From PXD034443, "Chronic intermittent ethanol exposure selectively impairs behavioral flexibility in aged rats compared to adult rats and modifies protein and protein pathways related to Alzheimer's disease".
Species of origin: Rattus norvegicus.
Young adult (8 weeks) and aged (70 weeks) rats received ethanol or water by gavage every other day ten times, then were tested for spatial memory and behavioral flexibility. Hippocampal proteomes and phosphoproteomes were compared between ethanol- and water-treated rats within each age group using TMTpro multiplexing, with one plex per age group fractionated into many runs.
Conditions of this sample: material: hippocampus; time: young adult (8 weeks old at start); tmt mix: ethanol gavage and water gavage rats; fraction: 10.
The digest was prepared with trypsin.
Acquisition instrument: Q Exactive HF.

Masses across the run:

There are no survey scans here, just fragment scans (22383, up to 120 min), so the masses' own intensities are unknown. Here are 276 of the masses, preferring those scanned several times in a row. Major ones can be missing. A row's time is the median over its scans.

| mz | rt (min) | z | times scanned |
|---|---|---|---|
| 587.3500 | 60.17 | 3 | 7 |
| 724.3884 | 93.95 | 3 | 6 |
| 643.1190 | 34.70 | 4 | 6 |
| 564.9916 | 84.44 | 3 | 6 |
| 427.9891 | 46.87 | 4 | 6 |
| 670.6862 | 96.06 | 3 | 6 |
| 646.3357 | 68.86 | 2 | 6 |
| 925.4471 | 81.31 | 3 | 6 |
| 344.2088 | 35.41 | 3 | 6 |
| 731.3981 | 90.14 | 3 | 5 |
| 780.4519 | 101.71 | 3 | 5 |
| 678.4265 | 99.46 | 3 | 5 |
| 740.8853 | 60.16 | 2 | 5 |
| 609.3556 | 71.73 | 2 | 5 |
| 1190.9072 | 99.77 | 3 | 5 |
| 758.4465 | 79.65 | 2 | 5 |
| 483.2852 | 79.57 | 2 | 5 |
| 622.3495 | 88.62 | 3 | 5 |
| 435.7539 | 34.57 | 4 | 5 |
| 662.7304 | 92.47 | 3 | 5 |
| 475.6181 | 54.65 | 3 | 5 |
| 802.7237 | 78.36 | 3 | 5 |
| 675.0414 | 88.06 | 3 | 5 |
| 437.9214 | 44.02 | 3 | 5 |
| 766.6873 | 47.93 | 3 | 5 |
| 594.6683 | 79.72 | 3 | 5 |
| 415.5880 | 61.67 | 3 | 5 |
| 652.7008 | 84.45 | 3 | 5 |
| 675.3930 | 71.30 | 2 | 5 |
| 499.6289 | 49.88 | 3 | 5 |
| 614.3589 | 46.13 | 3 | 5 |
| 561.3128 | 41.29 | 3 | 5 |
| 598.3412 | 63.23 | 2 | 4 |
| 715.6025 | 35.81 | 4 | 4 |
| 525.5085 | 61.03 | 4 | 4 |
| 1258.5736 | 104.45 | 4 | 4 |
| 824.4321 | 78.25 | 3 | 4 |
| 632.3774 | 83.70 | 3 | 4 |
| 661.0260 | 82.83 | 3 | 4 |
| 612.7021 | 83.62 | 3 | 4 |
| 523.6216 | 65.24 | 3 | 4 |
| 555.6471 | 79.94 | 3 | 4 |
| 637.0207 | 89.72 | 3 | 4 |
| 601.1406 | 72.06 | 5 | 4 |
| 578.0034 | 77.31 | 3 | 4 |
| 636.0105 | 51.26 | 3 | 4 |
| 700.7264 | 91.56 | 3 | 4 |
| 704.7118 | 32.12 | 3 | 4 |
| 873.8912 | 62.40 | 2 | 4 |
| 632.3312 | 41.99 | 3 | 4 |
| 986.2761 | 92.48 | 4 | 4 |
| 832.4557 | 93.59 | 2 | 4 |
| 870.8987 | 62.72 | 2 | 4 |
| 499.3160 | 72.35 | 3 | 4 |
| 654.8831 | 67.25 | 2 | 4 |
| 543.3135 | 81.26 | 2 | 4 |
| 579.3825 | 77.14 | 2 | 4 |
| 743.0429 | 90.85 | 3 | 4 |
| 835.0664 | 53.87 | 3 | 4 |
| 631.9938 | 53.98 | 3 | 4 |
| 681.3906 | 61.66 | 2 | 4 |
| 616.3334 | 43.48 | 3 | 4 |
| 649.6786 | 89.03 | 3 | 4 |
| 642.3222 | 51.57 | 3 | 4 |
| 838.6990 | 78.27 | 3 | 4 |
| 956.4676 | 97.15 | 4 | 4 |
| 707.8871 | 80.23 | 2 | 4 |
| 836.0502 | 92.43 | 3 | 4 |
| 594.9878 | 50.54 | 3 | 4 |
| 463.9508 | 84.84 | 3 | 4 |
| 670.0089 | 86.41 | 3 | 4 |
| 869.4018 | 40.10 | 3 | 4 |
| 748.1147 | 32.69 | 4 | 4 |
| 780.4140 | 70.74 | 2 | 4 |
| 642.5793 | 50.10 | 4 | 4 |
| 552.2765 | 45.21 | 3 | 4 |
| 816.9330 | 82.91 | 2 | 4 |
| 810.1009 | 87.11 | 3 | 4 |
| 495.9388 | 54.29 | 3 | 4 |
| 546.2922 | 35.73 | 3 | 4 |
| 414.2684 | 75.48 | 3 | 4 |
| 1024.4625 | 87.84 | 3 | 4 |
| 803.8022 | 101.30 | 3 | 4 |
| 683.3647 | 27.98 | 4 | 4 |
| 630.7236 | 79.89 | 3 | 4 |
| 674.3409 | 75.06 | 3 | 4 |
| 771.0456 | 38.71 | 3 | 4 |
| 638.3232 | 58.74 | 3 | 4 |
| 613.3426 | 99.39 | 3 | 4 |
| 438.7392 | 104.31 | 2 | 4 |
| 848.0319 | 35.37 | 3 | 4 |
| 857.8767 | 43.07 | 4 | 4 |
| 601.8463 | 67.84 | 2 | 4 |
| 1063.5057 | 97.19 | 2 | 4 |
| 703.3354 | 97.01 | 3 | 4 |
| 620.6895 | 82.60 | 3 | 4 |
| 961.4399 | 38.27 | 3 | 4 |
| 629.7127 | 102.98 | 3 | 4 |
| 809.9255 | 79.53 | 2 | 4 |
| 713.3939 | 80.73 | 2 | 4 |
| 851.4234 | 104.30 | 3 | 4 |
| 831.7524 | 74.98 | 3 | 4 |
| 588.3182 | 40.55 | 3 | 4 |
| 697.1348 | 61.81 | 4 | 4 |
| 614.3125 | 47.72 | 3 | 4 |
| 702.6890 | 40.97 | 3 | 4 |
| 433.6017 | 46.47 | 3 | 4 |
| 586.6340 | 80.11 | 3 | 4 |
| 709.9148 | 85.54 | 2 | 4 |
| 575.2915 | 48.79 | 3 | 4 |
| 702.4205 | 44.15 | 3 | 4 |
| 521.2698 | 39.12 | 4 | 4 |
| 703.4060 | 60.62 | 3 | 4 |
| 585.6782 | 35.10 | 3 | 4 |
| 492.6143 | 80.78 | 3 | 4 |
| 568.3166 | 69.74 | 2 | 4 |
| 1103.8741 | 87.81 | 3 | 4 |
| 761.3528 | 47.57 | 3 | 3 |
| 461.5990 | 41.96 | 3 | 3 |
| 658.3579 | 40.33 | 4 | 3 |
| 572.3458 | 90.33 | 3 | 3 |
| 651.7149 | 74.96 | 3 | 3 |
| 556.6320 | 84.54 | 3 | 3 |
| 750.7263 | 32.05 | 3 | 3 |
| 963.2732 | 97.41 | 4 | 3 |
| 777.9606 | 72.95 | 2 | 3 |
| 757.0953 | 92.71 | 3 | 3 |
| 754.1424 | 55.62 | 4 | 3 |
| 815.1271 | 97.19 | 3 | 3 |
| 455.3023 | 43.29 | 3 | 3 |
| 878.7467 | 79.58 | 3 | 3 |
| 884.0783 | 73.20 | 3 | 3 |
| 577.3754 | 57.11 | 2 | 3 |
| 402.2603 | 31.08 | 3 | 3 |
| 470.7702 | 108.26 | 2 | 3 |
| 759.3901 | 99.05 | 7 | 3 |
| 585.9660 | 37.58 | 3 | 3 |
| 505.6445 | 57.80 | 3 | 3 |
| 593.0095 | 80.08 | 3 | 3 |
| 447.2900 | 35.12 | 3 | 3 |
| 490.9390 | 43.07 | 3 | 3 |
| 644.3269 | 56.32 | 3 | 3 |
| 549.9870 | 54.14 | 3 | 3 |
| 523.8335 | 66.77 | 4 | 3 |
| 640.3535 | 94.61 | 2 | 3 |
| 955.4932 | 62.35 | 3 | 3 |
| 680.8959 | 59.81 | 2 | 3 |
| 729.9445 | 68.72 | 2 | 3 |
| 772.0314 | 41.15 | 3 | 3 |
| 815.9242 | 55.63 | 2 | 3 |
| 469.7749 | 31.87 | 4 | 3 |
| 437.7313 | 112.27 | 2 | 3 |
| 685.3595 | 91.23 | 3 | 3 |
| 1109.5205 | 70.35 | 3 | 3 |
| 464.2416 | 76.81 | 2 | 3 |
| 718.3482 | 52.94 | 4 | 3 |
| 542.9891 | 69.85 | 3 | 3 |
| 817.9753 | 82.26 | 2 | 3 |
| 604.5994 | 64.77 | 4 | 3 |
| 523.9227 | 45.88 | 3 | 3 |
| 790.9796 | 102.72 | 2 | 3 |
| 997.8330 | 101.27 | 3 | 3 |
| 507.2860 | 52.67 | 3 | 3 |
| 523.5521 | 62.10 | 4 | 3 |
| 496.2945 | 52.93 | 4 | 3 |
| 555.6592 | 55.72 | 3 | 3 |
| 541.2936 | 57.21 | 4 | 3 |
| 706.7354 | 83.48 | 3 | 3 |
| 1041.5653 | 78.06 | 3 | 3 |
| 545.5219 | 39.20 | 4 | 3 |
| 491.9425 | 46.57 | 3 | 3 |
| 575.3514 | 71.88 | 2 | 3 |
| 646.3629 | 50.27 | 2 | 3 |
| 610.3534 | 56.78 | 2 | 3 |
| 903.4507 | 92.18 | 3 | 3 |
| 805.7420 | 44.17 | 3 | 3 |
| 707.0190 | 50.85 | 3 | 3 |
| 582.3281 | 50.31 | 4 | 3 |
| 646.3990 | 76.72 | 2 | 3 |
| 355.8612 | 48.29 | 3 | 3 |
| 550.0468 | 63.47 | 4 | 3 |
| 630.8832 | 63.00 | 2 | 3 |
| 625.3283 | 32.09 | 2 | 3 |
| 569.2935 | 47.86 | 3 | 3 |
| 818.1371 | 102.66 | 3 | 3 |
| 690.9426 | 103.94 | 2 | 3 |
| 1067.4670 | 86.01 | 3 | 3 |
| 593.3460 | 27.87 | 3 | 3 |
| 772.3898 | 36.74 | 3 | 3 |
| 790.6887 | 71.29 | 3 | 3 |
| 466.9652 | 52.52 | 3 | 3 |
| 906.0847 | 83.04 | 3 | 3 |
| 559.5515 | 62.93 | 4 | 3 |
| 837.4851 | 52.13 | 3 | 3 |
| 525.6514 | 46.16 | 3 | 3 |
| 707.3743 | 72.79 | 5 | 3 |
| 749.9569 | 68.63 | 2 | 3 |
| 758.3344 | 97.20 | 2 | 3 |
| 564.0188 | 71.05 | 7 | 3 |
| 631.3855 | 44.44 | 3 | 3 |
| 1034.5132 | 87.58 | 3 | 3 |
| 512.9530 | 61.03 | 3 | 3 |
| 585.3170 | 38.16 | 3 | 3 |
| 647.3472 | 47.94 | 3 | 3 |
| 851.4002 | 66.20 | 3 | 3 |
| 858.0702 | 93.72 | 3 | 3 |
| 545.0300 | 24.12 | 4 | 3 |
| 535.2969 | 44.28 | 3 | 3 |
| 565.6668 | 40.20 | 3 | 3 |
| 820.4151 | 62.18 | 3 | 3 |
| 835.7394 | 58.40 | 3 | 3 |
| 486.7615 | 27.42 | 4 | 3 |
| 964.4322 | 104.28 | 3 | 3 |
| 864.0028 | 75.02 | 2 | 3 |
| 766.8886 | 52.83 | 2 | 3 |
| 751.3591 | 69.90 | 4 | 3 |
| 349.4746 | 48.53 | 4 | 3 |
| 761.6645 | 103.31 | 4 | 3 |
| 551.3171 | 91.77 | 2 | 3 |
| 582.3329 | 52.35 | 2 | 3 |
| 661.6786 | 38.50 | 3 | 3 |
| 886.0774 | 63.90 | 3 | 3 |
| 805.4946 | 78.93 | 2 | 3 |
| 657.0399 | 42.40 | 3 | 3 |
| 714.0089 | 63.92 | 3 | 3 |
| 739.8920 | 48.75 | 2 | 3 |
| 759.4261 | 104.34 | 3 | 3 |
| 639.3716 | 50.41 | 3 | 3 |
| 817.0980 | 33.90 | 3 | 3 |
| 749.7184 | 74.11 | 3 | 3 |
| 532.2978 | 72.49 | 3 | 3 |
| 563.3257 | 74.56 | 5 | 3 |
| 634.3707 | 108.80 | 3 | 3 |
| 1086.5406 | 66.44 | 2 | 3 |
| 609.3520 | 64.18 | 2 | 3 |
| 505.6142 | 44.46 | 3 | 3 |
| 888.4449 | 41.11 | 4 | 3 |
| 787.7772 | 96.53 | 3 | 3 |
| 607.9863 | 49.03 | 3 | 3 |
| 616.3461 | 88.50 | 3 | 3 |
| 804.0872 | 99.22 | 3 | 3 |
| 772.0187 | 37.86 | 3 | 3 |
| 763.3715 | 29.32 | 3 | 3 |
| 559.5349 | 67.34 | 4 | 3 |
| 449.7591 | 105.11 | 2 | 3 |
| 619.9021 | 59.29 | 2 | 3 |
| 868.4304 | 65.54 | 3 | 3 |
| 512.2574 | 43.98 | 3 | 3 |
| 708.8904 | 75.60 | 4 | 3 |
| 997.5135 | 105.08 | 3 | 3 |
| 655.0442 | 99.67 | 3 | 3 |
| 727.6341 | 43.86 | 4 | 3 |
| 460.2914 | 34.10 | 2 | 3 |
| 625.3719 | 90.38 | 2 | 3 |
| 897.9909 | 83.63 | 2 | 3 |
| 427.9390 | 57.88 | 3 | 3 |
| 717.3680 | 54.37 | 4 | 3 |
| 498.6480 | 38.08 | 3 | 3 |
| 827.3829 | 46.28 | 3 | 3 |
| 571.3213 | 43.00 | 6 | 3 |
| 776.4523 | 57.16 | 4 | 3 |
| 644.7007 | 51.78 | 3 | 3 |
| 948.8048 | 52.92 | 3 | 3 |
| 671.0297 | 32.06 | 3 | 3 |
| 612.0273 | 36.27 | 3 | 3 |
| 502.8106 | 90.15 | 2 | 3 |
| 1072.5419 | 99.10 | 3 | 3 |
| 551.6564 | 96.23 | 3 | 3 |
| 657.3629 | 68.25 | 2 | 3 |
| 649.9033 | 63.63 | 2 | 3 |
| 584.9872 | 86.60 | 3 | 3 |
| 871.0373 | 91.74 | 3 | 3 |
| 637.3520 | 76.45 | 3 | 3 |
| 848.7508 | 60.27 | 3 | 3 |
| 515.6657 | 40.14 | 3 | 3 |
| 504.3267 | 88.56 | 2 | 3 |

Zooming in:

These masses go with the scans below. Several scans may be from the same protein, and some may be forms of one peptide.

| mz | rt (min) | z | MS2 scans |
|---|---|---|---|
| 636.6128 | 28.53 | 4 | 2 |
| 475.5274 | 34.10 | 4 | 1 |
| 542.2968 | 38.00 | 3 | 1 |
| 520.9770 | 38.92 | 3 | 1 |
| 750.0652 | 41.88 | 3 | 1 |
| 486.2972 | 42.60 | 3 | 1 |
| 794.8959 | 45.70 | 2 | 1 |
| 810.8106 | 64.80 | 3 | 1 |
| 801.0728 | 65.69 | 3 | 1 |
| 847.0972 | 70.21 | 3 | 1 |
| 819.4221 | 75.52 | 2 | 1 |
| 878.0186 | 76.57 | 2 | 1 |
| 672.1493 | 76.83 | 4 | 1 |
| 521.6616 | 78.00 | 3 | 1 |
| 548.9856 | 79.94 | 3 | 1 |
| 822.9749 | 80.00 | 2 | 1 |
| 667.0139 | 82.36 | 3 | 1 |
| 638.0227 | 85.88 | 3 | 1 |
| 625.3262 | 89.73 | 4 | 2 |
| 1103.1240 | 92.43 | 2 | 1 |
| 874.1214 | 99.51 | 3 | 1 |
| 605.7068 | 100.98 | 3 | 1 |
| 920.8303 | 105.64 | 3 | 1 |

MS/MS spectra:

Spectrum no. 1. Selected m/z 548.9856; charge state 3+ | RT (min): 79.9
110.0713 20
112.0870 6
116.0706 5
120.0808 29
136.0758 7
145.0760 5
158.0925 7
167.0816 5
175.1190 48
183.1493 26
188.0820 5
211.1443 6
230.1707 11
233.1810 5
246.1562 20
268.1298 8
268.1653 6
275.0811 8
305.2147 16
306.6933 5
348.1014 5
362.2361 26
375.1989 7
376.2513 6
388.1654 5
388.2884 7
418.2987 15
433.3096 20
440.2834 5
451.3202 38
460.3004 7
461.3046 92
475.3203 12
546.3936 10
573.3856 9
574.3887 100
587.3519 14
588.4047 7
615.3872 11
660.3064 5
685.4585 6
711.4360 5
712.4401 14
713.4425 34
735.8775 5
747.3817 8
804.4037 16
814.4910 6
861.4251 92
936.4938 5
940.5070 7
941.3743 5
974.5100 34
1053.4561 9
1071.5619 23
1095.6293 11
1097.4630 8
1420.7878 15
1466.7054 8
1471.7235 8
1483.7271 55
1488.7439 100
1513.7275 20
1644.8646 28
Sequences that fit: {"(tmtpro)-GVIPLGGC(cam)LVEAR": "99%"}
Fragment annotation:
175.12 → y1
246.16 → y2
375.20 → y3
587.35 → y5
747.38 → y6
804.40 → y7
861.43 → y8
974.51 → y9
1071.56 → y10
362.24 → b1
461.30 → b2
574.39 → b3
158.09 → y1-NH3
433.31 → a2
546.39 → a3
183.15 → internal IP-CO
211.14 → internal IP
268.17 → internal PLG
275.08 → internal GGC(cam)
388.17 → internal LGGC(cam)
112.09 → immonium R-NH3
305.21 → whole tag

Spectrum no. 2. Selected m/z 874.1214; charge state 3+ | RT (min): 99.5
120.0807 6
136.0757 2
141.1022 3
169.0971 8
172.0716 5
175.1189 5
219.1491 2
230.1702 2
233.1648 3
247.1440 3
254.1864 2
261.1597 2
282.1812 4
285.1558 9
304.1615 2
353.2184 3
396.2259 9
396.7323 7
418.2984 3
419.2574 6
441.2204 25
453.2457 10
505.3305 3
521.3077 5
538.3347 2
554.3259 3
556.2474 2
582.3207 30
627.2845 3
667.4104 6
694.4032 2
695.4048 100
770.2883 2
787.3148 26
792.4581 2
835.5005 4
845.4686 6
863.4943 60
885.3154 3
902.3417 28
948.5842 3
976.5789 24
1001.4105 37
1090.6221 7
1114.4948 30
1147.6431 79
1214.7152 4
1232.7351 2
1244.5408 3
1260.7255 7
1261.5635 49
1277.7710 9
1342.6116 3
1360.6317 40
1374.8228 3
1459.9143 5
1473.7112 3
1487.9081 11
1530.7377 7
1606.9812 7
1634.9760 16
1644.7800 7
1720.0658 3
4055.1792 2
Sequences that fit: {"(tmtpro)-NYLPAINGIVFLVDC(cam)ADHER": "99%"}
Fragment annotation:
175.12 → y1
304.16 → y2
441.22 → y3
556.25 → y4
627.28 → y5
787.31 → y6
902.34 → y7
1001.41 → y8
1114.49 → y9
1261.56 → y10
1360.63 → y11
1473.71 → y12
1530.74 → y13
1644.78 → y14
419.26 → b1
582.32 → b2
695.40 → b3
792.46 → b4
863.49 → b5
976.58 → b6
1090.62 → b7
1147.64 → b8
1260.73 → b9
770.29 → y6-NH3
885.32 → y7-NH3
1244.54 → y10-NH3
1342.61 → y11-H2O
554.33 → a2
667.41 → a3
835.50 → a5
948.58 → a6
1232.74 → a9
141.10 → internal PA-CO
169.10 → internal PA
172.07 → internal NG
219.15 → internal VF-CO
233.16 → internal FL-CO
247.14 → internal VF
261.16 → internal FL
282.18 → internal LPA
285.16 → internal ING
396.23 → internal PAIN
453.25 → internal PAING
120.08 → immonium F
136.08 → immonium Y

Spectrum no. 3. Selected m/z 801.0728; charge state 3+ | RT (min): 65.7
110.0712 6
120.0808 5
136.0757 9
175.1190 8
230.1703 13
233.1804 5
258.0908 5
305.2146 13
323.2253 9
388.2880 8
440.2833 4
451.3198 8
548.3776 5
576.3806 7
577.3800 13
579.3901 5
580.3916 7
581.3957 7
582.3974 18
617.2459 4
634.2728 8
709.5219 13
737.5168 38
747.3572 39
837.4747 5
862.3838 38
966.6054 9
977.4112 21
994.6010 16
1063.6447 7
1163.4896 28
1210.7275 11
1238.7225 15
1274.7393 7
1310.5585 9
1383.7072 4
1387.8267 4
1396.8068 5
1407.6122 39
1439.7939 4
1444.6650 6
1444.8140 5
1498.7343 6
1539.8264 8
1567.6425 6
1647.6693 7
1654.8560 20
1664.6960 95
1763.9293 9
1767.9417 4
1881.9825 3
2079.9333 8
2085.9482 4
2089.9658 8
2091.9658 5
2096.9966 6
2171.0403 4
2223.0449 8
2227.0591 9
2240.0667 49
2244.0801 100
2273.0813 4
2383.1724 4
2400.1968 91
Sequences that fit: {"(tmtpro)-K(tmtpro)PC(cam)PFWN(deam)DINQC(cam)GR": "99%"}
Fragment annotation:
175.12 → y1
634.27 → y5
747.36 → y6
862.38 → y7
977.41 → y8
1163.49 → y9
1310.56 → y10
1407.61 → y11
1567.64 → y12
1664.70 → y13
737.52 → b1
994.60 → b3
1238.72 → b5
1539.83 → b7
1654.86 → b8
1767.94 → b9
1881.98 → b10
617.25 → y5-NH3
1647.67 → y13-NH3
709.52 → a1
966.61 → a3
1210.73 → a5
258.09 → internal PC(cam)
120.08 → immonium F
305.21 → whole tag

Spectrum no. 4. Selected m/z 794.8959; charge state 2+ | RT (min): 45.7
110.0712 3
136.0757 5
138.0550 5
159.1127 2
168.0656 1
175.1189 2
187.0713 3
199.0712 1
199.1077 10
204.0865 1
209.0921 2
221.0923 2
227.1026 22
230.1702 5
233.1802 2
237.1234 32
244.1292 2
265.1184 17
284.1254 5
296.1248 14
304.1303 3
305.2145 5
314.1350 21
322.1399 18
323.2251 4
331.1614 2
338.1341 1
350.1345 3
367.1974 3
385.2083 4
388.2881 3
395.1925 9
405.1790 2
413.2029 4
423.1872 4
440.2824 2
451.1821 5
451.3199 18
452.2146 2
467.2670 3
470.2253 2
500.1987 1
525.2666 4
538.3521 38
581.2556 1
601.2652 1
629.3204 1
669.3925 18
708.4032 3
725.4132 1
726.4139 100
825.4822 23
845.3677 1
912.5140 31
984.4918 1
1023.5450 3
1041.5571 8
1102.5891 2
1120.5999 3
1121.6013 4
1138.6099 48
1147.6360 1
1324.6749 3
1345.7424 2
Sequences that fit: {"TYGEPESVGMSK(tmtpro)": "99%"}
Fragment annotation:
451.32 → y1
538.35 → y2
669.39 → y3
726.41 → y4
825.48 → y5
912.51 → y6
1041.56 → y7
1138.61 → y8
1324.67 → y10
265.12 → b2
322.14 → b3
451.18 → b4
708.40 → y4-H2O
1023.55 → y7-H2O
1120.60 → y8-H2O
304.13 → b3-H2O
845.37 → b8-H2O
237.12 → a2
423.19 → a4
187.07 → internal GE
199.11 → internal EP-CO
209.09 → internal EP-H2O
221.09 → internal YG
227.10 → internal EP
244.13 → internal SVG
284.13 → internal GEP
296.12 → internal PES-H2O
314.14 → internal PES
350.13 → internal YGE
413.20 → internal PESV
470.23 → internal PESVG
601.27 → internal PESVGM
136.08 → immonium Y
305.21 → whole tag
1121.60 → y8-H2O M+1

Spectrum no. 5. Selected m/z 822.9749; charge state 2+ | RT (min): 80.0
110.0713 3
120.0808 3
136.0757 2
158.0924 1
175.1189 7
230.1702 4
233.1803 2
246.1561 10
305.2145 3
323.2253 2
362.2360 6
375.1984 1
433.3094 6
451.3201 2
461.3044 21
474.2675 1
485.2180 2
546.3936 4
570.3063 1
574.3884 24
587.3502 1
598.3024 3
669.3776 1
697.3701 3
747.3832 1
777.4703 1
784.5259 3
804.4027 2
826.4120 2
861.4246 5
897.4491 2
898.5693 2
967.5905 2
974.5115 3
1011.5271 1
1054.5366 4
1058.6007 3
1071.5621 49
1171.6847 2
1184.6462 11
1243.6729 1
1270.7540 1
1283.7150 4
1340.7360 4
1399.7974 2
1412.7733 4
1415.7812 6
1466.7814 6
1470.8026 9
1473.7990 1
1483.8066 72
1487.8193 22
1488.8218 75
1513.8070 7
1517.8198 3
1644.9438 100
Same neutral mass as scan 1, at another charge and at about the same time. The peaks in common include that scan's y2, y3, y5, y6, y7, y8, y9 and y10.
Sequences that fit: {"(tmtpro)-GVIPLGGC(cam)LVEAR": "99%"}
Fragment annotation:
175.12 → y1
246.16 → y2
375.20 → y3
474.27 → y4
587.35 → y5
747.38 → y6
804.40 → y7
861.42 → y8
974.51 → y9
1071.56 → y10
1184.65 → y11
1283.72 → y12
362.24 → b1
461.30 → b2
574.39 → b3
784.53 → b5
898.57 → b7
1058.60 → b8
1171.68 → b9
1270.75 → b10
1399.80 → b11
158.09 → y1-NH3
1054.54 → y10-NH3
433.31 → a2
546.39 → a3
1644.94 → precursor
485.22 → internal PLGGC(cam)
598.30 → internal PLGGC(cam)L
305.21 → whole tag

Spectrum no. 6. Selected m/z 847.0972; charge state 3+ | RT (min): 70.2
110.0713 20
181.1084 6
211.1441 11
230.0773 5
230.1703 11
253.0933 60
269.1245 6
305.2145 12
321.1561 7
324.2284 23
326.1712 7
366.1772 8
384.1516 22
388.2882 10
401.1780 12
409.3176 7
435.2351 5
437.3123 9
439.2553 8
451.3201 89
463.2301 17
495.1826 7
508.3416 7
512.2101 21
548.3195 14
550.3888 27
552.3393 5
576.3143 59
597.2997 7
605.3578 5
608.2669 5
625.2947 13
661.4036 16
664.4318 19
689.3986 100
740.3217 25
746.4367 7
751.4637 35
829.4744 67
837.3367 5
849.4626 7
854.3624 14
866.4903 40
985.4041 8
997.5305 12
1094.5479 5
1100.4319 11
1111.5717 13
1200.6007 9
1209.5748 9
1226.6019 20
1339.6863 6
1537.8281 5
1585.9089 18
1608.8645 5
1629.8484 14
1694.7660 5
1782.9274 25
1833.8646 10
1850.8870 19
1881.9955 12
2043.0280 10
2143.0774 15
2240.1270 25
Sequences that fit: {"HDPLLIPGNDQIDNMDSNVK(tmtpro)": "99%"}
Fragment annotation:
451.32 → y1
550.39 → y2
664.43 → y3
751.46 → y4
866.49 → y5
997.53 → y6
1111.57 → y7
1226.60 → y8
1339.69 → y9
1850.89 → y14
253.09 → b2
463.23 → b4
576.31 → b5
689.40 → b6
1200.60 → b11
849.46 → y5-NH3
1094.55 → y7-NH3
1209.57 → y8-NH3
1833.86 → y14-NH3
435.24 → a4
548.32 → a5
661.40 → a6
211.14 → internal PL
230.08 → internal ND
269.12 → internal PGN
324.23 → internal PLL
326.17 → internal DPL
384.15 → internal PGND
437.31 → internal PLLI
439.26 → internal DPLL
512.21 → internal PGNDQ
625.29 → internal PGNDQI
110.07 → immonium H
305.21 → whole tag

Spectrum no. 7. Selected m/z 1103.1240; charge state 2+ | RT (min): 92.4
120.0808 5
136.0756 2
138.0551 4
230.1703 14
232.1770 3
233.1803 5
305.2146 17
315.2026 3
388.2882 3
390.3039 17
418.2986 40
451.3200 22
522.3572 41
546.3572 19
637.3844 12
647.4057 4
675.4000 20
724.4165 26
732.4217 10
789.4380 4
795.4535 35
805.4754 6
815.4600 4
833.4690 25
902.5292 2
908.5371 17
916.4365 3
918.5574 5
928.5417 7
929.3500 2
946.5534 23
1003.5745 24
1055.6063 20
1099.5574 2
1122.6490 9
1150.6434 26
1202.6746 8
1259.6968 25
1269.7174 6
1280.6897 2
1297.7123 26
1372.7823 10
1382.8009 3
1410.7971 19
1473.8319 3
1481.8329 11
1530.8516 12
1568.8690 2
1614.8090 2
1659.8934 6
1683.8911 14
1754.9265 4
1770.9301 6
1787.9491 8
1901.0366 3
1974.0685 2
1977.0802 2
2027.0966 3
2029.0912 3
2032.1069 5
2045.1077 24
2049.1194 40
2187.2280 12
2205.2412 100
Sequences that fit: {"(tmtpro)-IQEGTLGFFIASDAK(tmtpro)": "99%"}
Fragment annotation:
451.32 → y1
522.36 → y2
637.38 → y3
724.42 → y4
795.45 → y5
908.54 → y6
1055.61 → y7
1202.67 → y8
1259.70 → y9
1372.78 → y10
1473.83 → y11
1530.85 → y12
1659.89 → y13
1787.95 → y14
418.30 → b1
546.36 → b2
675.40 → b3
732.42 → b4
833.47 → b5
946.55 → b6
1003.57 → b7
1150.64 → b8
1297.71 → b9
1410.80 → b10
1481.83 → b11
1568.87 → b12
1683.89 → b13
1754.93 → b14
1770.93 → y14-NH3
815.46 → b5-H2O
928.54 → b6-H2O
1280.69 → b9-NH3
390.30 → a1
647.41 → a3
805.48 → a5
918.56 → a6
1122.65 → a8
1269.72 → a9
1382.80 → a10
2205.24 → precursor
120.08 → immonium F
305.21 → whole tag

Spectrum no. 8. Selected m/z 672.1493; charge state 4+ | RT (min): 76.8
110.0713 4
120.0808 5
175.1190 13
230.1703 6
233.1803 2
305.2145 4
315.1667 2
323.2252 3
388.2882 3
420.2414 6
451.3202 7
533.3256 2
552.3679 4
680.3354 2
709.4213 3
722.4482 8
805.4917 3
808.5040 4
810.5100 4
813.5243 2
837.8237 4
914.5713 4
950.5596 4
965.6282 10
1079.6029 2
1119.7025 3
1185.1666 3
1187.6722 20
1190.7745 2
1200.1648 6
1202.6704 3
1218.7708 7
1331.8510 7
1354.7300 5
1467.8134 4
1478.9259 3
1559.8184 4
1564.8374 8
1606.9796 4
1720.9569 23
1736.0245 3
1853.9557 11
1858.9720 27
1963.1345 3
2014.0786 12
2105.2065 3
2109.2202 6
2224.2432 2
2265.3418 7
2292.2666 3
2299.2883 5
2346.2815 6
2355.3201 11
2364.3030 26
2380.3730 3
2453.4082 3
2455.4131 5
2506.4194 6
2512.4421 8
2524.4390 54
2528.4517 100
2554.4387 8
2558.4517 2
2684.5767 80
Sequences that fit: {"(tmtpro)-DLK(tmtpro)PGVLFQELDK(tmtpro)DR": "99%"}
Fragment annotation:
175.12 → y1
722.45 → y3
950.56 → y5
1079.60 → y6
1354.73 → y8
1467.81 → y9
1720.96 → y12
420.24 → b1
533.33 → b2
965.63 → b3
1119.70 → b5
1218.77 → b6
1331.85 → b7
1478.93 → b8
1606.98 → b9
1736.02 → b10
837.82 → b14+++
1190.77 → a6
120.08 → immonium F
305.21 → whole tag

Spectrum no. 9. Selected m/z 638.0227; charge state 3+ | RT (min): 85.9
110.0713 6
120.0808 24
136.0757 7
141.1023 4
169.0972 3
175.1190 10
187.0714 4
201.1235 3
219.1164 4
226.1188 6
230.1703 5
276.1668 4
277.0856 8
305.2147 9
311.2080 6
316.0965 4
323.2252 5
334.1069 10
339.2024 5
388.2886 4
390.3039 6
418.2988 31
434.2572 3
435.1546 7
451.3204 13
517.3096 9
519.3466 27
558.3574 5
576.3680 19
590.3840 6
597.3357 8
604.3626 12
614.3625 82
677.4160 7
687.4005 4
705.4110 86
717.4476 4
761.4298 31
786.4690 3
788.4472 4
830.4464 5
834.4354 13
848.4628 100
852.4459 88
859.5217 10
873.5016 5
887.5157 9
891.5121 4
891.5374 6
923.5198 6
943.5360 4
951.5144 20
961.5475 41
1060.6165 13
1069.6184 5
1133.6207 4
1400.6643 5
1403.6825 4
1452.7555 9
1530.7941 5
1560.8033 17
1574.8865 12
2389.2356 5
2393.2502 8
Sequences that fit: {"(tmtpro)-ITGEM(ox)VLSFPAGITR": "99%"}
Fragment annotation:
175.12 → y1
276.17 → y2
517.31 → y5
614.36 → y6
761.43 → y7
848.46 → y8
961.55 → y9
1060.62 → y10
418.30 → b1
519.35 → b2
576.37 → b3
705.41 → b4
852.45 → b5
951.51 → b6
597.34 → y6-NH3
830.45 → y8-H2O
943.54 → y9-H2O
558.36 → b3-H2O
687.40 → b4-H2O
788.45 → b5-CH4SO
834.44 → b5-H2O
887.52 → b6-CH4SO
1133.62 → b8-H2O
390.30 → a1
677.42 → a4
923.52 → a6
141.10 → internal PA-CO
169.10 → internal PA
187.07 → internal GE
201.12 → internal LS
226.12 → internal PAG
277.09 → internal EM(ox)
316.10 → internal GEM(ox)-H2O
334.11 → internal GEM(ox)
339.20 → internal PAGI
435.15 → internal TGEM(ox)
120.08 → immonium F
305.21 → whole tag

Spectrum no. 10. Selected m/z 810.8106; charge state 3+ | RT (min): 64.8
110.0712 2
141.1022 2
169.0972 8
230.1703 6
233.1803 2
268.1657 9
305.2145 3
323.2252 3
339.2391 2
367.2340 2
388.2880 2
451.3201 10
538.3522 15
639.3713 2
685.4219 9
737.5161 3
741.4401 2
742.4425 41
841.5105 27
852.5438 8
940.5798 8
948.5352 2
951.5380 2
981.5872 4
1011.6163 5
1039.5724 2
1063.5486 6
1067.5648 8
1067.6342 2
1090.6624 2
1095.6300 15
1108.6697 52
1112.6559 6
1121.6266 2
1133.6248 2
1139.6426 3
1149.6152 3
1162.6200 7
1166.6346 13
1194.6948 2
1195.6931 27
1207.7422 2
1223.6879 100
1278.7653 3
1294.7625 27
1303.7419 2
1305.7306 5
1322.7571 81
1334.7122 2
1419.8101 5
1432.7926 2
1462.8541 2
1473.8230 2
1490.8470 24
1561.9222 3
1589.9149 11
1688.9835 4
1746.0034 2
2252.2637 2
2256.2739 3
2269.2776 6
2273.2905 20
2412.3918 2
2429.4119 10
Sequences that fit: {"(tmtpro)-K(tmtpro)DENQVPAVVGFSK(tmtpro)": "99%"}
Fragment annotation:
451.32 → y1
538.35 → y2
685.42 → y3
742.44 → y4
841.51 → y5
940.58 → y6
1011.62 → y7
1108.67 → y8
1207.74 → y9
737.52 → b1
852.54 → b2
981.59 → b3
1095.63 → b4
1223.69 → b5
1322.76 → b6
1419.81 → b7
1490.85 → b8
1589.91 → b9
1688.98 → b10
1746.00 → b11
1090.66 → y8-H2O
1305.73 → b6-NH3
1473.82 → b8-NH3
1067.63 → a4
1195.69 → a5
1294.76 → a6
1462.85 → a8
1561.92 → a9
141.10 → internal PA-CO
169.10 → internal PA
268.17 → internal VPA
367.23 → internal VPAV
305.21 → whole tag

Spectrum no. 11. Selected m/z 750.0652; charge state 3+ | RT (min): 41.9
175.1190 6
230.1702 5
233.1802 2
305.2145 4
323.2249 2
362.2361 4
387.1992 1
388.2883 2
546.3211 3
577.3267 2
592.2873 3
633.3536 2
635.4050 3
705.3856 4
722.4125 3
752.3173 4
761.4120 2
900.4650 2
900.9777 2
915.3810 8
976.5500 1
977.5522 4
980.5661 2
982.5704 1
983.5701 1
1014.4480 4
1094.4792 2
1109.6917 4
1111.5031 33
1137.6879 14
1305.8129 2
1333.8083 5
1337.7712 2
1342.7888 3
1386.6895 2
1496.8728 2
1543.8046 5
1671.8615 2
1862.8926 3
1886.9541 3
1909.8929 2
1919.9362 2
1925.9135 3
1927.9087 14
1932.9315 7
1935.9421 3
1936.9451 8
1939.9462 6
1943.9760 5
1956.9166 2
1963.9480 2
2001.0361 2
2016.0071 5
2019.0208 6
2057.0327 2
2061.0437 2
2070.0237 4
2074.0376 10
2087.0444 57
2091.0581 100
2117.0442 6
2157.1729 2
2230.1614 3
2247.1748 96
Sequences that fit: {"(tmtpro)-GSGAQK(tmtpro)PVYC(cam)GSC(cam)LR": "99%"}
Fragment annotation:
175.12 → y1
592.29 → y5
752.32 → y6
915.38 → y7
1014.45 → y8
1111.50 → y9
1543.80 → y10
1671.86 → y11
900.47 → y13++
1886.95 → y14
362.24 → b1
577.33 → b4
705.39 → b5
1137.69 → b6
1333.81 → b8
1496.87 → b9
900.98 → b12++
1094.48 → y9-NH3
1943.98 → b13-NH3
2057.03 → b14-NH3
1109.69 → a6
1305.81 → a8
305.21 → whole tag

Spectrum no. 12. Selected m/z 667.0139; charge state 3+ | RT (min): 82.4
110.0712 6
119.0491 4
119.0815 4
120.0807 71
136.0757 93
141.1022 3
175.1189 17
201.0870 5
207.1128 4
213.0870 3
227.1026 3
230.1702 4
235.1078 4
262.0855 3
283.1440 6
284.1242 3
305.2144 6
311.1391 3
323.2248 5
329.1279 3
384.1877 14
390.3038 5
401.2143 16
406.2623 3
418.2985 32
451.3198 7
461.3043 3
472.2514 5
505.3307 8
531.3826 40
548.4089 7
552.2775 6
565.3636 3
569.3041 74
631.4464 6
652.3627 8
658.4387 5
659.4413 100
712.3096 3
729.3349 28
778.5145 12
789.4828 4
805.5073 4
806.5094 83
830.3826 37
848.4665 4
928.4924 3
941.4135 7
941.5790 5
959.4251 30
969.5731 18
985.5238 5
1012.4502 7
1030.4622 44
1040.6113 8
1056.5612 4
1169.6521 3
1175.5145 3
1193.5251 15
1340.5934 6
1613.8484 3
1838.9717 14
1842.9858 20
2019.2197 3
Sequences that fit: {"(tmtpro)-LLQFYAETC(cam)PAPER": "99%"}
Fragment annotation:
175.12 → y1
401.21 → y3
472.25 → y4
569.30 → y5
729.33 → y6
830.38 → y7
959.43 → y8
1030.46 → y9
1193.53 → y10
1340.59 → y11
418.30 → b1
531.38 → b2
659.44 → b3
806.51 → b4
969.57 → b5
1040.61 → b6
1169.65 → b7
384.19 → y3-NH3
552.28 → y5-NH3
712.31 → y6-NH3
941.41 → y8-H2O
1012.45 → y9-H2O
1175.51 → y10-H2O
789.48 → b4-NH3
390.30 → a1
631.45 → a3
778.51 → a4
941.58 → a5
201.09 → internal AE
207.11 → internal YA-CO
227.10 → internal PE
235.11 → internal YA
262.09 → internal TC(cam)
283.14 → internal FY-CO
311.14 → internal FY
329.13 → internal C(cam)PA
120.08 → immonium F
136.08 → immonium Y
305.21 → whole tag

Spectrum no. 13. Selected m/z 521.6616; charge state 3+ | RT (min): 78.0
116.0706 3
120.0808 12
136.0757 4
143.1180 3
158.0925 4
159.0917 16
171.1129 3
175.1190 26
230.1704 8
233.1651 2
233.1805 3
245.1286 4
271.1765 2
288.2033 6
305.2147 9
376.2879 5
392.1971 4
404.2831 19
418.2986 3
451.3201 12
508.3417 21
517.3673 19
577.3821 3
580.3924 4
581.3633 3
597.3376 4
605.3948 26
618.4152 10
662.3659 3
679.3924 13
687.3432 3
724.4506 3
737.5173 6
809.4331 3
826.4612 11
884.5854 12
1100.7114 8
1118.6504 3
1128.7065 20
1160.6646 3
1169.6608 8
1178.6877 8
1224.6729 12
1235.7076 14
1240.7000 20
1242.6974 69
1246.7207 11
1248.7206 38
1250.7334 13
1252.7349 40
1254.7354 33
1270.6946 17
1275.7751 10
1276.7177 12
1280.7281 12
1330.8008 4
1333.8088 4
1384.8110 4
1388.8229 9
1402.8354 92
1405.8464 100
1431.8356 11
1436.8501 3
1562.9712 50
Sequences that fit: {"(tmtpro)-K(tmtpro)FPFFLR": "90%"}
Fragment annotation:
175.12 → y1
288.20 → y2
679.39 → y5
826.46 → y6
737.52 → b1
884.59 → b2
1128.71 → b4
1275.78 → b5
158.09 → y1-NH3
271.18 → y2-NH3
662.37 → y5-NH3
809.43 → y6-NH3
1100.71 → a4
1562.97 → precursor
120.08 → immonium F
305.21 → whole tag

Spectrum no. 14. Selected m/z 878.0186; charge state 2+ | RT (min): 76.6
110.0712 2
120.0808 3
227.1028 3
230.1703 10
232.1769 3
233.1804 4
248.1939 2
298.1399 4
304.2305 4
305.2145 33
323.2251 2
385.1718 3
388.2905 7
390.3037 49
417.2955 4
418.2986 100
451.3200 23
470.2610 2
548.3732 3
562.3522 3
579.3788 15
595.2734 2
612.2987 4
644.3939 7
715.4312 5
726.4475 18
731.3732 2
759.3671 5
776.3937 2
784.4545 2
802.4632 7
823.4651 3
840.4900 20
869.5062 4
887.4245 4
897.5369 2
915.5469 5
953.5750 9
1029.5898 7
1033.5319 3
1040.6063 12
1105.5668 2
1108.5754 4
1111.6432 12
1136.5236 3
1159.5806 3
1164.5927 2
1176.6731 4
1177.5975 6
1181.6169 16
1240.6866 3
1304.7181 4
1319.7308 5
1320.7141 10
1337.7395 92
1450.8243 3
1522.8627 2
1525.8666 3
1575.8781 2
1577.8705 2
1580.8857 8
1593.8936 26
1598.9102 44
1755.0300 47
Sequences that fit: {"(tmtpro)-IPEASLNFQK(tmtpro)": "99%"}
Fragment annotation:
451.32 → y1
579.38 → y2
726.45 → y3
840.49 → y4
953.58 → y5
1040.61 → y6
1111.64 → y7
1240.69 → y8
1337.74 → y9
418.30 → b1
644.39 → b3
715.43 → b4
802.46 → b5
915.55 → b6
1029.59 → b7
1304.72 → b9
562.35 → y2-NH3
823.47 → y4-NH3
1319.73 → y9-H2O
1320.71 → y9-NH3
784.45 → b5-H2O
897.54 → b6-H2O
390.30 → a1
869.51 → precursor-NH3++
1755.03 → precursor
227.10 → internal PE
298.14 → internal PEA
385.17 → internal PEAS
612.30 → internal PEASLN
120.08 → immonium F
305.21 → whole tag

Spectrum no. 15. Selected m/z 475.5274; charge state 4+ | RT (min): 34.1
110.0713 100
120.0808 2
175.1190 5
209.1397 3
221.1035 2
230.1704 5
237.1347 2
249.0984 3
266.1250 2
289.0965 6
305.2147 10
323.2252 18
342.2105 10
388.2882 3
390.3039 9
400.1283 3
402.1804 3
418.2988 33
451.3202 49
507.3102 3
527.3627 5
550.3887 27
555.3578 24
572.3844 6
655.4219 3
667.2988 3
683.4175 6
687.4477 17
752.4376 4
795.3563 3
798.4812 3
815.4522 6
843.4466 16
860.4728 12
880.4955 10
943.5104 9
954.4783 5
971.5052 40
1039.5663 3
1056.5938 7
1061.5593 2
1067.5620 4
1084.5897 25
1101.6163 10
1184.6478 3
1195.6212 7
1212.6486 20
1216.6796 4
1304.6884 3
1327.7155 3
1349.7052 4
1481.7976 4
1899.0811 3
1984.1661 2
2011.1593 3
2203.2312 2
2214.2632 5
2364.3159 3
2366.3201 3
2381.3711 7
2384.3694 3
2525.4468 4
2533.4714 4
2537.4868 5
Sequences that fit: {"(tmtpro)-IHQC(cam)QLQHVK(tmtpro)": "99%"}
Fragment annotation:
451.32 → y1
550.39 → y2
687.45 → y3
1216.68 → y7
1481.80 → y9
418.30 → b1
555.36 → b2
683.42 → b3
342.21 → b3++
843.45 → b4
971.51 → b5
1084.59 → b6
1212.65 → b7
1349.71 → b8
798.48 → y4-NH3
1327.72 → y8-NH3
954.48 → b5-NH3
1067.56 → b6-NH3
1195.62 → b7-NH3
390.30 → a1
527.36 → a2
655.42 → a3
815.45 → a4
943.51 → a5
1056.59 → a6
1184.65 → a7
1899.08 → precursor
209.14 → internal HV-CO
237.13 → internal HV
266.13 → internal HQ
289.10 → internal QC(cam)
402.18 → internal C(cam)QL
110.07 → immonium H
305.21 → whole tag

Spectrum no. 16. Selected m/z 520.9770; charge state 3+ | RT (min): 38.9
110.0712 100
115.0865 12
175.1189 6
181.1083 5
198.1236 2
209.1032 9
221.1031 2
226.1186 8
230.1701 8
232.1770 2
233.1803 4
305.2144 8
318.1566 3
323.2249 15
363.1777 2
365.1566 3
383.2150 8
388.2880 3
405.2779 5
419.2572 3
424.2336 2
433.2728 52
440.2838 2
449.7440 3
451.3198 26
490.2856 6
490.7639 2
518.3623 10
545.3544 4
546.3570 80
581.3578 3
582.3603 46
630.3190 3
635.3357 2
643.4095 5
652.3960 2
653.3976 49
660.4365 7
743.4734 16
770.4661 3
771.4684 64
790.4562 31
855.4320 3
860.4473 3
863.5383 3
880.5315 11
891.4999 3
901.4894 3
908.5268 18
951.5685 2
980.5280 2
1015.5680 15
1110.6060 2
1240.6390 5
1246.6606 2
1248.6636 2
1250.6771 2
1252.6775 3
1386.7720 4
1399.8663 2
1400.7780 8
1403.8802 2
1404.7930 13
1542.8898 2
Sequences that fit: {"(tmtpro)-QLPQHAMK(tmtpro)": "99%"}
Fragment annotation:
451.32 → y1
582.36 → y2
653.40 → y3
790.46 → y4
1015.57 → y6
433.27 → b1
546.36 → b2
643.41 → b3
771.47 → b4
908.53 → b5
490.29 → b6++
1110.61 → b7
901.49 → y5-NH3
891.50 → b5-NH3
405.28 → a1
518.36 → a2
743.47 → a4
880.53 → a5
181.11 → internal HA-CO
198.12 → internal PQ-CO
209.10 → internal HA
226.12 → internal PQ
363.18 → internal PQH
110.07 → immonium H
305.21 → whole tag

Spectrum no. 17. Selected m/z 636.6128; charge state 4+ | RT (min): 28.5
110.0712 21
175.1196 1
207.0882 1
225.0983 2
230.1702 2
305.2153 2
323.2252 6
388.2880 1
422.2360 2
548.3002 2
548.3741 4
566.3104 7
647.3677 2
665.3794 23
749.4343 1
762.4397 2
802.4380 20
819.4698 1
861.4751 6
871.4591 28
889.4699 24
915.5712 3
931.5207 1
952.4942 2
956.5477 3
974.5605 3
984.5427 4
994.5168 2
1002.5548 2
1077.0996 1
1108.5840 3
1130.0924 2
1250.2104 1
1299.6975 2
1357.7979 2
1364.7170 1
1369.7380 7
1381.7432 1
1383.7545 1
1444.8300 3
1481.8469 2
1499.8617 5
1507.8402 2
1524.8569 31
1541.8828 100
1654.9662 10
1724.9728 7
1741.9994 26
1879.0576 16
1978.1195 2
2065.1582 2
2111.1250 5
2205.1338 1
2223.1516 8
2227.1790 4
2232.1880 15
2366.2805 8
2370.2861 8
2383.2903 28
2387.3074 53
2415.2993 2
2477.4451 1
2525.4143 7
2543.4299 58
Sequences that fit: {"(tmtpro)-SSSVHSIPSTANRPNRPK(tmtpro)": "99%"}
Fragment annotation:
548.37 → y2
915.57 → y5
1357.80 → y9
1444.83 → y10
1541.88 → y11
1654.97 → y12
1742.00 → y13
1879.06 → y14
1978.12 → y15
2065.16 → y16
566.31 → b3
665.38 → b4
802.44 → b5
889.47 → b6
1002.55 → b7
1524.86 → y11-NH3
762.44 → y11-H2O++
819.47 → y12-NH3++
1724.97 → y13-NH3
931.52 → y14-NH3++
548.30 → b3-H2O
647.37 → b4-H2O
871.46 → b6-H2O
984.54 → b7-H2O
861.48 → a6
974.56 → a7
2543.43 → precursor
207.09 → internal HS-H2O
225.10 → internal HS
110.07 → immonium H
305.22 → whole tag

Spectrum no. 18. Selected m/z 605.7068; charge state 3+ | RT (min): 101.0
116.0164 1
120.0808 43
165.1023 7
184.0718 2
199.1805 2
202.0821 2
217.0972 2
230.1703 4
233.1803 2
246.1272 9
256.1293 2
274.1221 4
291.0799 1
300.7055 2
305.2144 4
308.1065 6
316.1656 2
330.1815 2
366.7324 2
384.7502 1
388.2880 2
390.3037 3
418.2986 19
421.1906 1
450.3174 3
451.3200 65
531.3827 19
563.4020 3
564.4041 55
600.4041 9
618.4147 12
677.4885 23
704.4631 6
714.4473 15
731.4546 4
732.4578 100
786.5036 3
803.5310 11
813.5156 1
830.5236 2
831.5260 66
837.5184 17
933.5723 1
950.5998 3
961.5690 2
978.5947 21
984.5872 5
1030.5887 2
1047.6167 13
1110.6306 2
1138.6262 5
Sequences that fit: {"(tmtpro)-ILSNVFC(cam)LIK(tmtpro)": "99%"}
Fragment annotation:
451.32 → y1
564.40 → y2
677.49 → y3
837.52 → y4
984.59 → y5
418.30 → b1
531.38 → b2
618.41 → b3
732.46 → b4
831.53 → b5
978.59 → b6
1138.63 → b7
600.40 → b3-H2O
714.45 → b4-H2O
813.52 → b5-H2O
961.57 → b6-NH3
390.30 → a1
704.46 → a4
803.53 → a5
950.60 → a6
1110.63 → a7
184.07 → internal SN-H2O
202.08 → internal SN
246.13 → internal C(cam)L-CO
274.12 → internal C(cam)L
308.11 → internal FC(cam)
421.19 → internal FC(cam)L
120.08 → immonium F
305.21 → whole tag

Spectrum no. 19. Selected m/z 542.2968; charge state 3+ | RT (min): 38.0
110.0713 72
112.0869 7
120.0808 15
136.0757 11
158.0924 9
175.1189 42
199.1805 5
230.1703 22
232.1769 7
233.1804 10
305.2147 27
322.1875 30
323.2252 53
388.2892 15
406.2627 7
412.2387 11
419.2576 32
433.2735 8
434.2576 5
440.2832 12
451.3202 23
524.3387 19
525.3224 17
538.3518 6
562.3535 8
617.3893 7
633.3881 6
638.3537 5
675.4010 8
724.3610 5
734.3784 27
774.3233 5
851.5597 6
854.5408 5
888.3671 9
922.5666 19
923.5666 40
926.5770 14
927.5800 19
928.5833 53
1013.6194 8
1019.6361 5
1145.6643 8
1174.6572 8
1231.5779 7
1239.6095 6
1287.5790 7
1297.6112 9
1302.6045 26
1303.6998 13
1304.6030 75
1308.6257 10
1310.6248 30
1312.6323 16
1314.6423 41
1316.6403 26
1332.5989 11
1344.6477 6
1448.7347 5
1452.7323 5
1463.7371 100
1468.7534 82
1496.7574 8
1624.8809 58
Sequences that fit: {"(tmtpro)-K(tmtpro)NYC(cam)EFR": "90%"}
Fragment annotation:
175.12 → y1
322.19 → y2
774.32 → y5
888.37 → y6
851.56 → b2
1174.66 → b4
1303.70 → b5
158.09 → y1-NH3
1624.88 → precursor
112.09 → immonium R-NH3
120.08 → immonium F
136.08 → immonium Y
305.21 → whole tag

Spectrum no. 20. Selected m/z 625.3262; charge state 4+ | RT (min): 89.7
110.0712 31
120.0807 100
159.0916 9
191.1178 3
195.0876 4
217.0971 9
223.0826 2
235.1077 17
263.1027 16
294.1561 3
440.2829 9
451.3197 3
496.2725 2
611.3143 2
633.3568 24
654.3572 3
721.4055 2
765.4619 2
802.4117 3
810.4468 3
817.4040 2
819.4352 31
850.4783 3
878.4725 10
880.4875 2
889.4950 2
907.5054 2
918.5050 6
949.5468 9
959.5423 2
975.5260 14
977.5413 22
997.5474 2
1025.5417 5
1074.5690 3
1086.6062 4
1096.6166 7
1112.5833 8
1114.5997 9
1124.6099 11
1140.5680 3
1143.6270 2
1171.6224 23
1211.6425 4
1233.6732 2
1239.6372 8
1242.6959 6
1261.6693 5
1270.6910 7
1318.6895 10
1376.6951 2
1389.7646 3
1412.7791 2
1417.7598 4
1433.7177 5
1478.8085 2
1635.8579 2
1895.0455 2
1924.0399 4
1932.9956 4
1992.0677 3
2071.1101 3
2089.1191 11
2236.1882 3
Sequences that fit: none found

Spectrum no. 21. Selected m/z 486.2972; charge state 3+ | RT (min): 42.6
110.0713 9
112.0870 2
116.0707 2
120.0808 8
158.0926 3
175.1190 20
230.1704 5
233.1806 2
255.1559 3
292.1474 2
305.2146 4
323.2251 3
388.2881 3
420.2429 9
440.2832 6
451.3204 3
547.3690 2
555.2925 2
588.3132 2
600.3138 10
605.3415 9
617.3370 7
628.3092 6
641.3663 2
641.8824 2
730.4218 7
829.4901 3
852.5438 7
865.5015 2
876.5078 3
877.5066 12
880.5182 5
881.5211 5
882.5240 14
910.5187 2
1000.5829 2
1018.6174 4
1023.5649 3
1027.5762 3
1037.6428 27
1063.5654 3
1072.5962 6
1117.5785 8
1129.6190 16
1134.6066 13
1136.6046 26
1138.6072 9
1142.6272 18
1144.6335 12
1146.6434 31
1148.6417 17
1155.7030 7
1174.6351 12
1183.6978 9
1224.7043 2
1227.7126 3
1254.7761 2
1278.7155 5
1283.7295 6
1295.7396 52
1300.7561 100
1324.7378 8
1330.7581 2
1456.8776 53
Sequences that fit: {"(tmtpro)-DK(tmtpro)PSFVR": "90%"}
Fragment annotation:
175.12 → y1
605.34 → y5
1037.64 → y6
420.24 → b1
852.54 → b2
1183.70 → b5
641.88 → b6++
158.09 → y1-NH3
588.31 → y5-NH3
1018.62 → b4-H2O
1155.70 → a5
1456.88 → precursor
112.09 → immonium R-NH3
120.08 → immonium F
305.21 → whole tag

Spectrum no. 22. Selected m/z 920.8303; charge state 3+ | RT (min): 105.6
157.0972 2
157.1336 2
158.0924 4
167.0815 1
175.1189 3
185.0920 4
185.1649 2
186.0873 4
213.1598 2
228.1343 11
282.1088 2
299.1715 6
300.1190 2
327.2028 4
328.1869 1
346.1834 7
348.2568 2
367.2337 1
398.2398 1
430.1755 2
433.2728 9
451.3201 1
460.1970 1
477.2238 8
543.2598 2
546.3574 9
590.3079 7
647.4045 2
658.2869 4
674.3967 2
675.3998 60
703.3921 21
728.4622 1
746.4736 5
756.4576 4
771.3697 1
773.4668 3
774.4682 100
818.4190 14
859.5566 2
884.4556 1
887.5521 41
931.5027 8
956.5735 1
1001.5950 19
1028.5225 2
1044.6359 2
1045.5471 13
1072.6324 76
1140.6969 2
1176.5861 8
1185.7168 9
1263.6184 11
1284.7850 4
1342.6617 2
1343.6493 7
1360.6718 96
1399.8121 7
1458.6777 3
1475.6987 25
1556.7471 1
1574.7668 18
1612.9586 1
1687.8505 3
Sequences that fit: {"(tmtpro)-QLEVINAIVDPSMNLDLLMGNR isolated at M+1": "99%"}
Fragment annotation:
175.12 → y1
346.18 → y3
477.22 → y4
590.31 → y5
703.39 → y6
818.42 → y7
931.50 → y8
1045.55 → y9
1176.59 → y10
1263.62 → y11
1360.67 → y12
1475.70 → y13
1574.77 → y14
1687.85 → y15
433.27 → b1
546.36 → b2
675.40 → b3
774.47 → b4
887.55 → b5
1001.60 → b6
1072.63 → b7
1185.72 → b8
1284.79 → b9
1399.81 → b10
158.09 → y1-NH3
460.20 → y4-NH3
1028.52 → y9-NH3
1342.66 → y12-H2O
1343.65 → y12-NH3
1458.68 → y13-NH3
1556.75 → y14-H2O
756.46 → b4-H2O
647.40 → a3
746.47 → a4
859.56 → a5
1044.64 → a7
157.10 → internal PS-CO
167.08 → internal PS-H2O
185.09 → internal PS
185.16 → internal VI-CO
186.09 → internal NA
213.16 → internal VI
228.13 → internal IN
282.11 → internal DPS-H2O
299.17 → internal INA
300.12 → internal DPS
327.20 → internal VIN
328.19 → internal IVD
398.24 → internal VINA
430.18 → internal PSMN
543.26 → internal PSMNL
658.29 → internal PSMNLD

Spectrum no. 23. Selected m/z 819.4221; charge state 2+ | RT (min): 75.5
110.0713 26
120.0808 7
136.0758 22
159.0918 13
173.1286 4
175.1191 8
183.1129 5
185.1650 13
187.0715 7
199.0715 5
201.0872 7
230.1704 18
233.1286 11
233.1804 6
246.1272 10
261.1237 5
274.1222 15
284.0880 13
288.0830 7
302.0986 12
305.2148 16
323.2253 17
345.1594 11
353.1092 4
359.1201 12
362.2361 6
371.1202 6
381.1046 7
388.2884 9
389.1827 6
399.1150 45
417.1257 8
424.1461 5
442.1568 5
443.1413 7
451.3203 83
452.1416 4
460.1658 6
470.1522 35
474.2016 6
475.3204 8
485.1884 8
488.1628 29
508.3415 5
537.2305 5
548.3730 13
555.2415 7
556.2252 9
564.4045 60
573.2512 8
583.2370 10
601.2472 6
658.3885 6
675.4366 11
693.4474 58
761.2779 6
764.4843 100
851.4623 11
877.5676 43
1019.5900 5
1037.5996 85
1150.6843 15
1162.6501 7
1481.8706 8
Sequences that fit: {"EGDDAIC(cam)LAELK(tmtpro)": "99%"}
Fragment annotation:
451.32 → y1
564.40 → y2
693.45 → y3
764.48 → y4
877.57 → y5
1037.60 → y6
1150.68 → y7
187.07 → b2
302.10 → b3
417.13 → b4
488.16 → b5
601.25 → b6
761.28 → b7
675.44 → y3-H2O
1019.59 → y6-H2O
284.09 → b3-H2O
399.12 → b4-H2O
470.15 → b5-H2O
583.24 → b6-H2O
460.17 → a5
573.25 → a6
201.09 → internal AE
246.13 → internal IC(cam)-CO
274.12 → internal IC(cam)
288.08 → internal GDD
345.16 → internal AIC(cam)
359.12 → internal GDDA
474.20 → internal C(cam)LAE
305.21 → whole tag

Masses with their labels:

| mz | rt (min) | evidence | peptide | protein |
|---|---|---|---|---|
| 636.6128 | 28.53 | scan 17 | (tmtpro)-SSSVHSIPSTANRPNRPK(tmtpro) | Kcnma1 |
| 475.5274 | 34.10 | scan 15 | (tmtpro)-IHQC(cam)QLQHVK(tmtpro) | Akap9 |
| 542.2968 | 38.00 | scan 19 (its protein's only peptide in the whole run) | (tmtpro)-K(tmtpro)NYC(cam)EFR | Vwc2 (rests on one peptide) |
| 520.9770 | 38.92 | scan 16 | (tmtpro)-QLPQHAMK(tmtpro) | Ube3b |
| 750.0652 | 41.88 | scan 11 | (tmtpro)-GSGAQK(tmtpro)PVYC(cam)GSC(cam)LR | Akap9 |
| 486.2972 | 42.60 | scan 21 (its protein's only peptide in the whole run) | (tmtpro)-DK(tmtpro)PSFVR | Unc45a (rests on one peptide) |
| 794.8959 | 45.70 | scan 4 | TYGEPESVGMSK(tmtpro) | Emd |
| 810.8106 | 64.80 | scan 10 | (tmtpro)-K(tmtpro)DENQVPAVVGFSK(tmtpro) | Nid1 |
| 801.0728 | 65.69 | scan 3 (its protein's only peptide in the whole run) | (tmtpro)-K(tmtpro)PC(cam)PFWN(deam)DINQC(cam)GR | Ero1a (rests on one peptide) |
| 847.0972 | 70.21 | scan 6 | HDPLLIPGNDQIDNMDSNVK(tmtpro) | Kcnma1 |
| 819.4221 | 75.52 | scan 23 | EGDDAIC(cam)LAELK(tmtpro) | Kcnma1 |
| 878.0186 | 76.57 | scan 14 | (tmtpro)-IPEASLNFQK(tmtpro) | Cep170b |
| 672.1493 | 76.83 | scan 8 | (tmtpro)-DLK(tmtpro)PGVLFQELDK(tmtpro)DR | Ube3b |
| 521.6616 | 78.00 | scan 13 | (tmtpro)-K(tmtpro)FPFFLR | Dock4 |
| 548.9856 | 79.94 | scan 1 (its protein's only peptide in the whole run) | (tmtpro)-GVIPLGGC(cam)LVEAR | Plekhd1 (rests on one peptide) |
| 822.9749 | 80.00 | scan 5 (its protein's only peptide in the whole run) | (tmtpro)-GVIPLGGC(cam)LVEAR | Plekhd1 (rests on one peptide) |
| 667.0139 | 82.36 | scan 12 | (tmtpro)-LLQFYAETC(cam)PAPER | Myo1c |
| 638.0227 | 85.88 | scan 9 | (tmtpro)-ITGEM(ox)VLSFPAGITR | Sgip1 |
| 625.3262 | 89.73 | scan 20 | unknown | - |
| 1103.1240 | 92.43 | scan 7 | (tmtpro)-IQEGTLGFFIASDAK(tmtpro) | Kcnma1 |
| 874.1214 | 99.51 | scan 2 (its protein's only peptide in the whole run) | (tmtpro)-NYLPAINGIVFLVDC(cam)ADHER | Sar1b (rests on one peptide) |
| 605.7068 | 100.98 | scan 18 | (tmtpro)-ILSNVFC(cam)LIK(tmtpro) | Dock4 |
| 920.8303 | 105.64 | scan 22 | (tmtpro)-QLEVINAIVDPSMNLDLLMGNR isolated at M+1 | Cep170b |

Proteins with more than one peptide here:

- Scans 6, 7, 17 and 23: 4 peptides of Calcium-activated potassium channel subunit alpha-1 (Kcnma1, Q62976). These scans cover residues 545-556, 659-673, 735-754 and 1177-1194 of its 1209 residues.
- Scans 8 and 16: 2 peptides of Ubiquitin-protein ligase E3B (Ube3b, A6J202). These scans cover residues 622-636 and 702-709 of its 1070 residues.
- Scans 11 and 15: 2 peptides of A-kinase anchoring protein 9 (Akap9, A0A0G2K548). These scans cover residues 1130-1139 and 1347-1361 of its 3847 residues.
- Scans 13 and 18: 2 peptides of Dedicator of cytokinesis protein 4 (Dock4, A0A8I5ZNR8). These scans cover residues 854-863 and 1334-1340 of its 1978 residues.
- Scans 14 and 22: 2 peptides of Centrosomal protein 170B (Cep170b, D4A1G8). These scans cover residues 1371-1380 and 1491-1512 of its 1575 residues.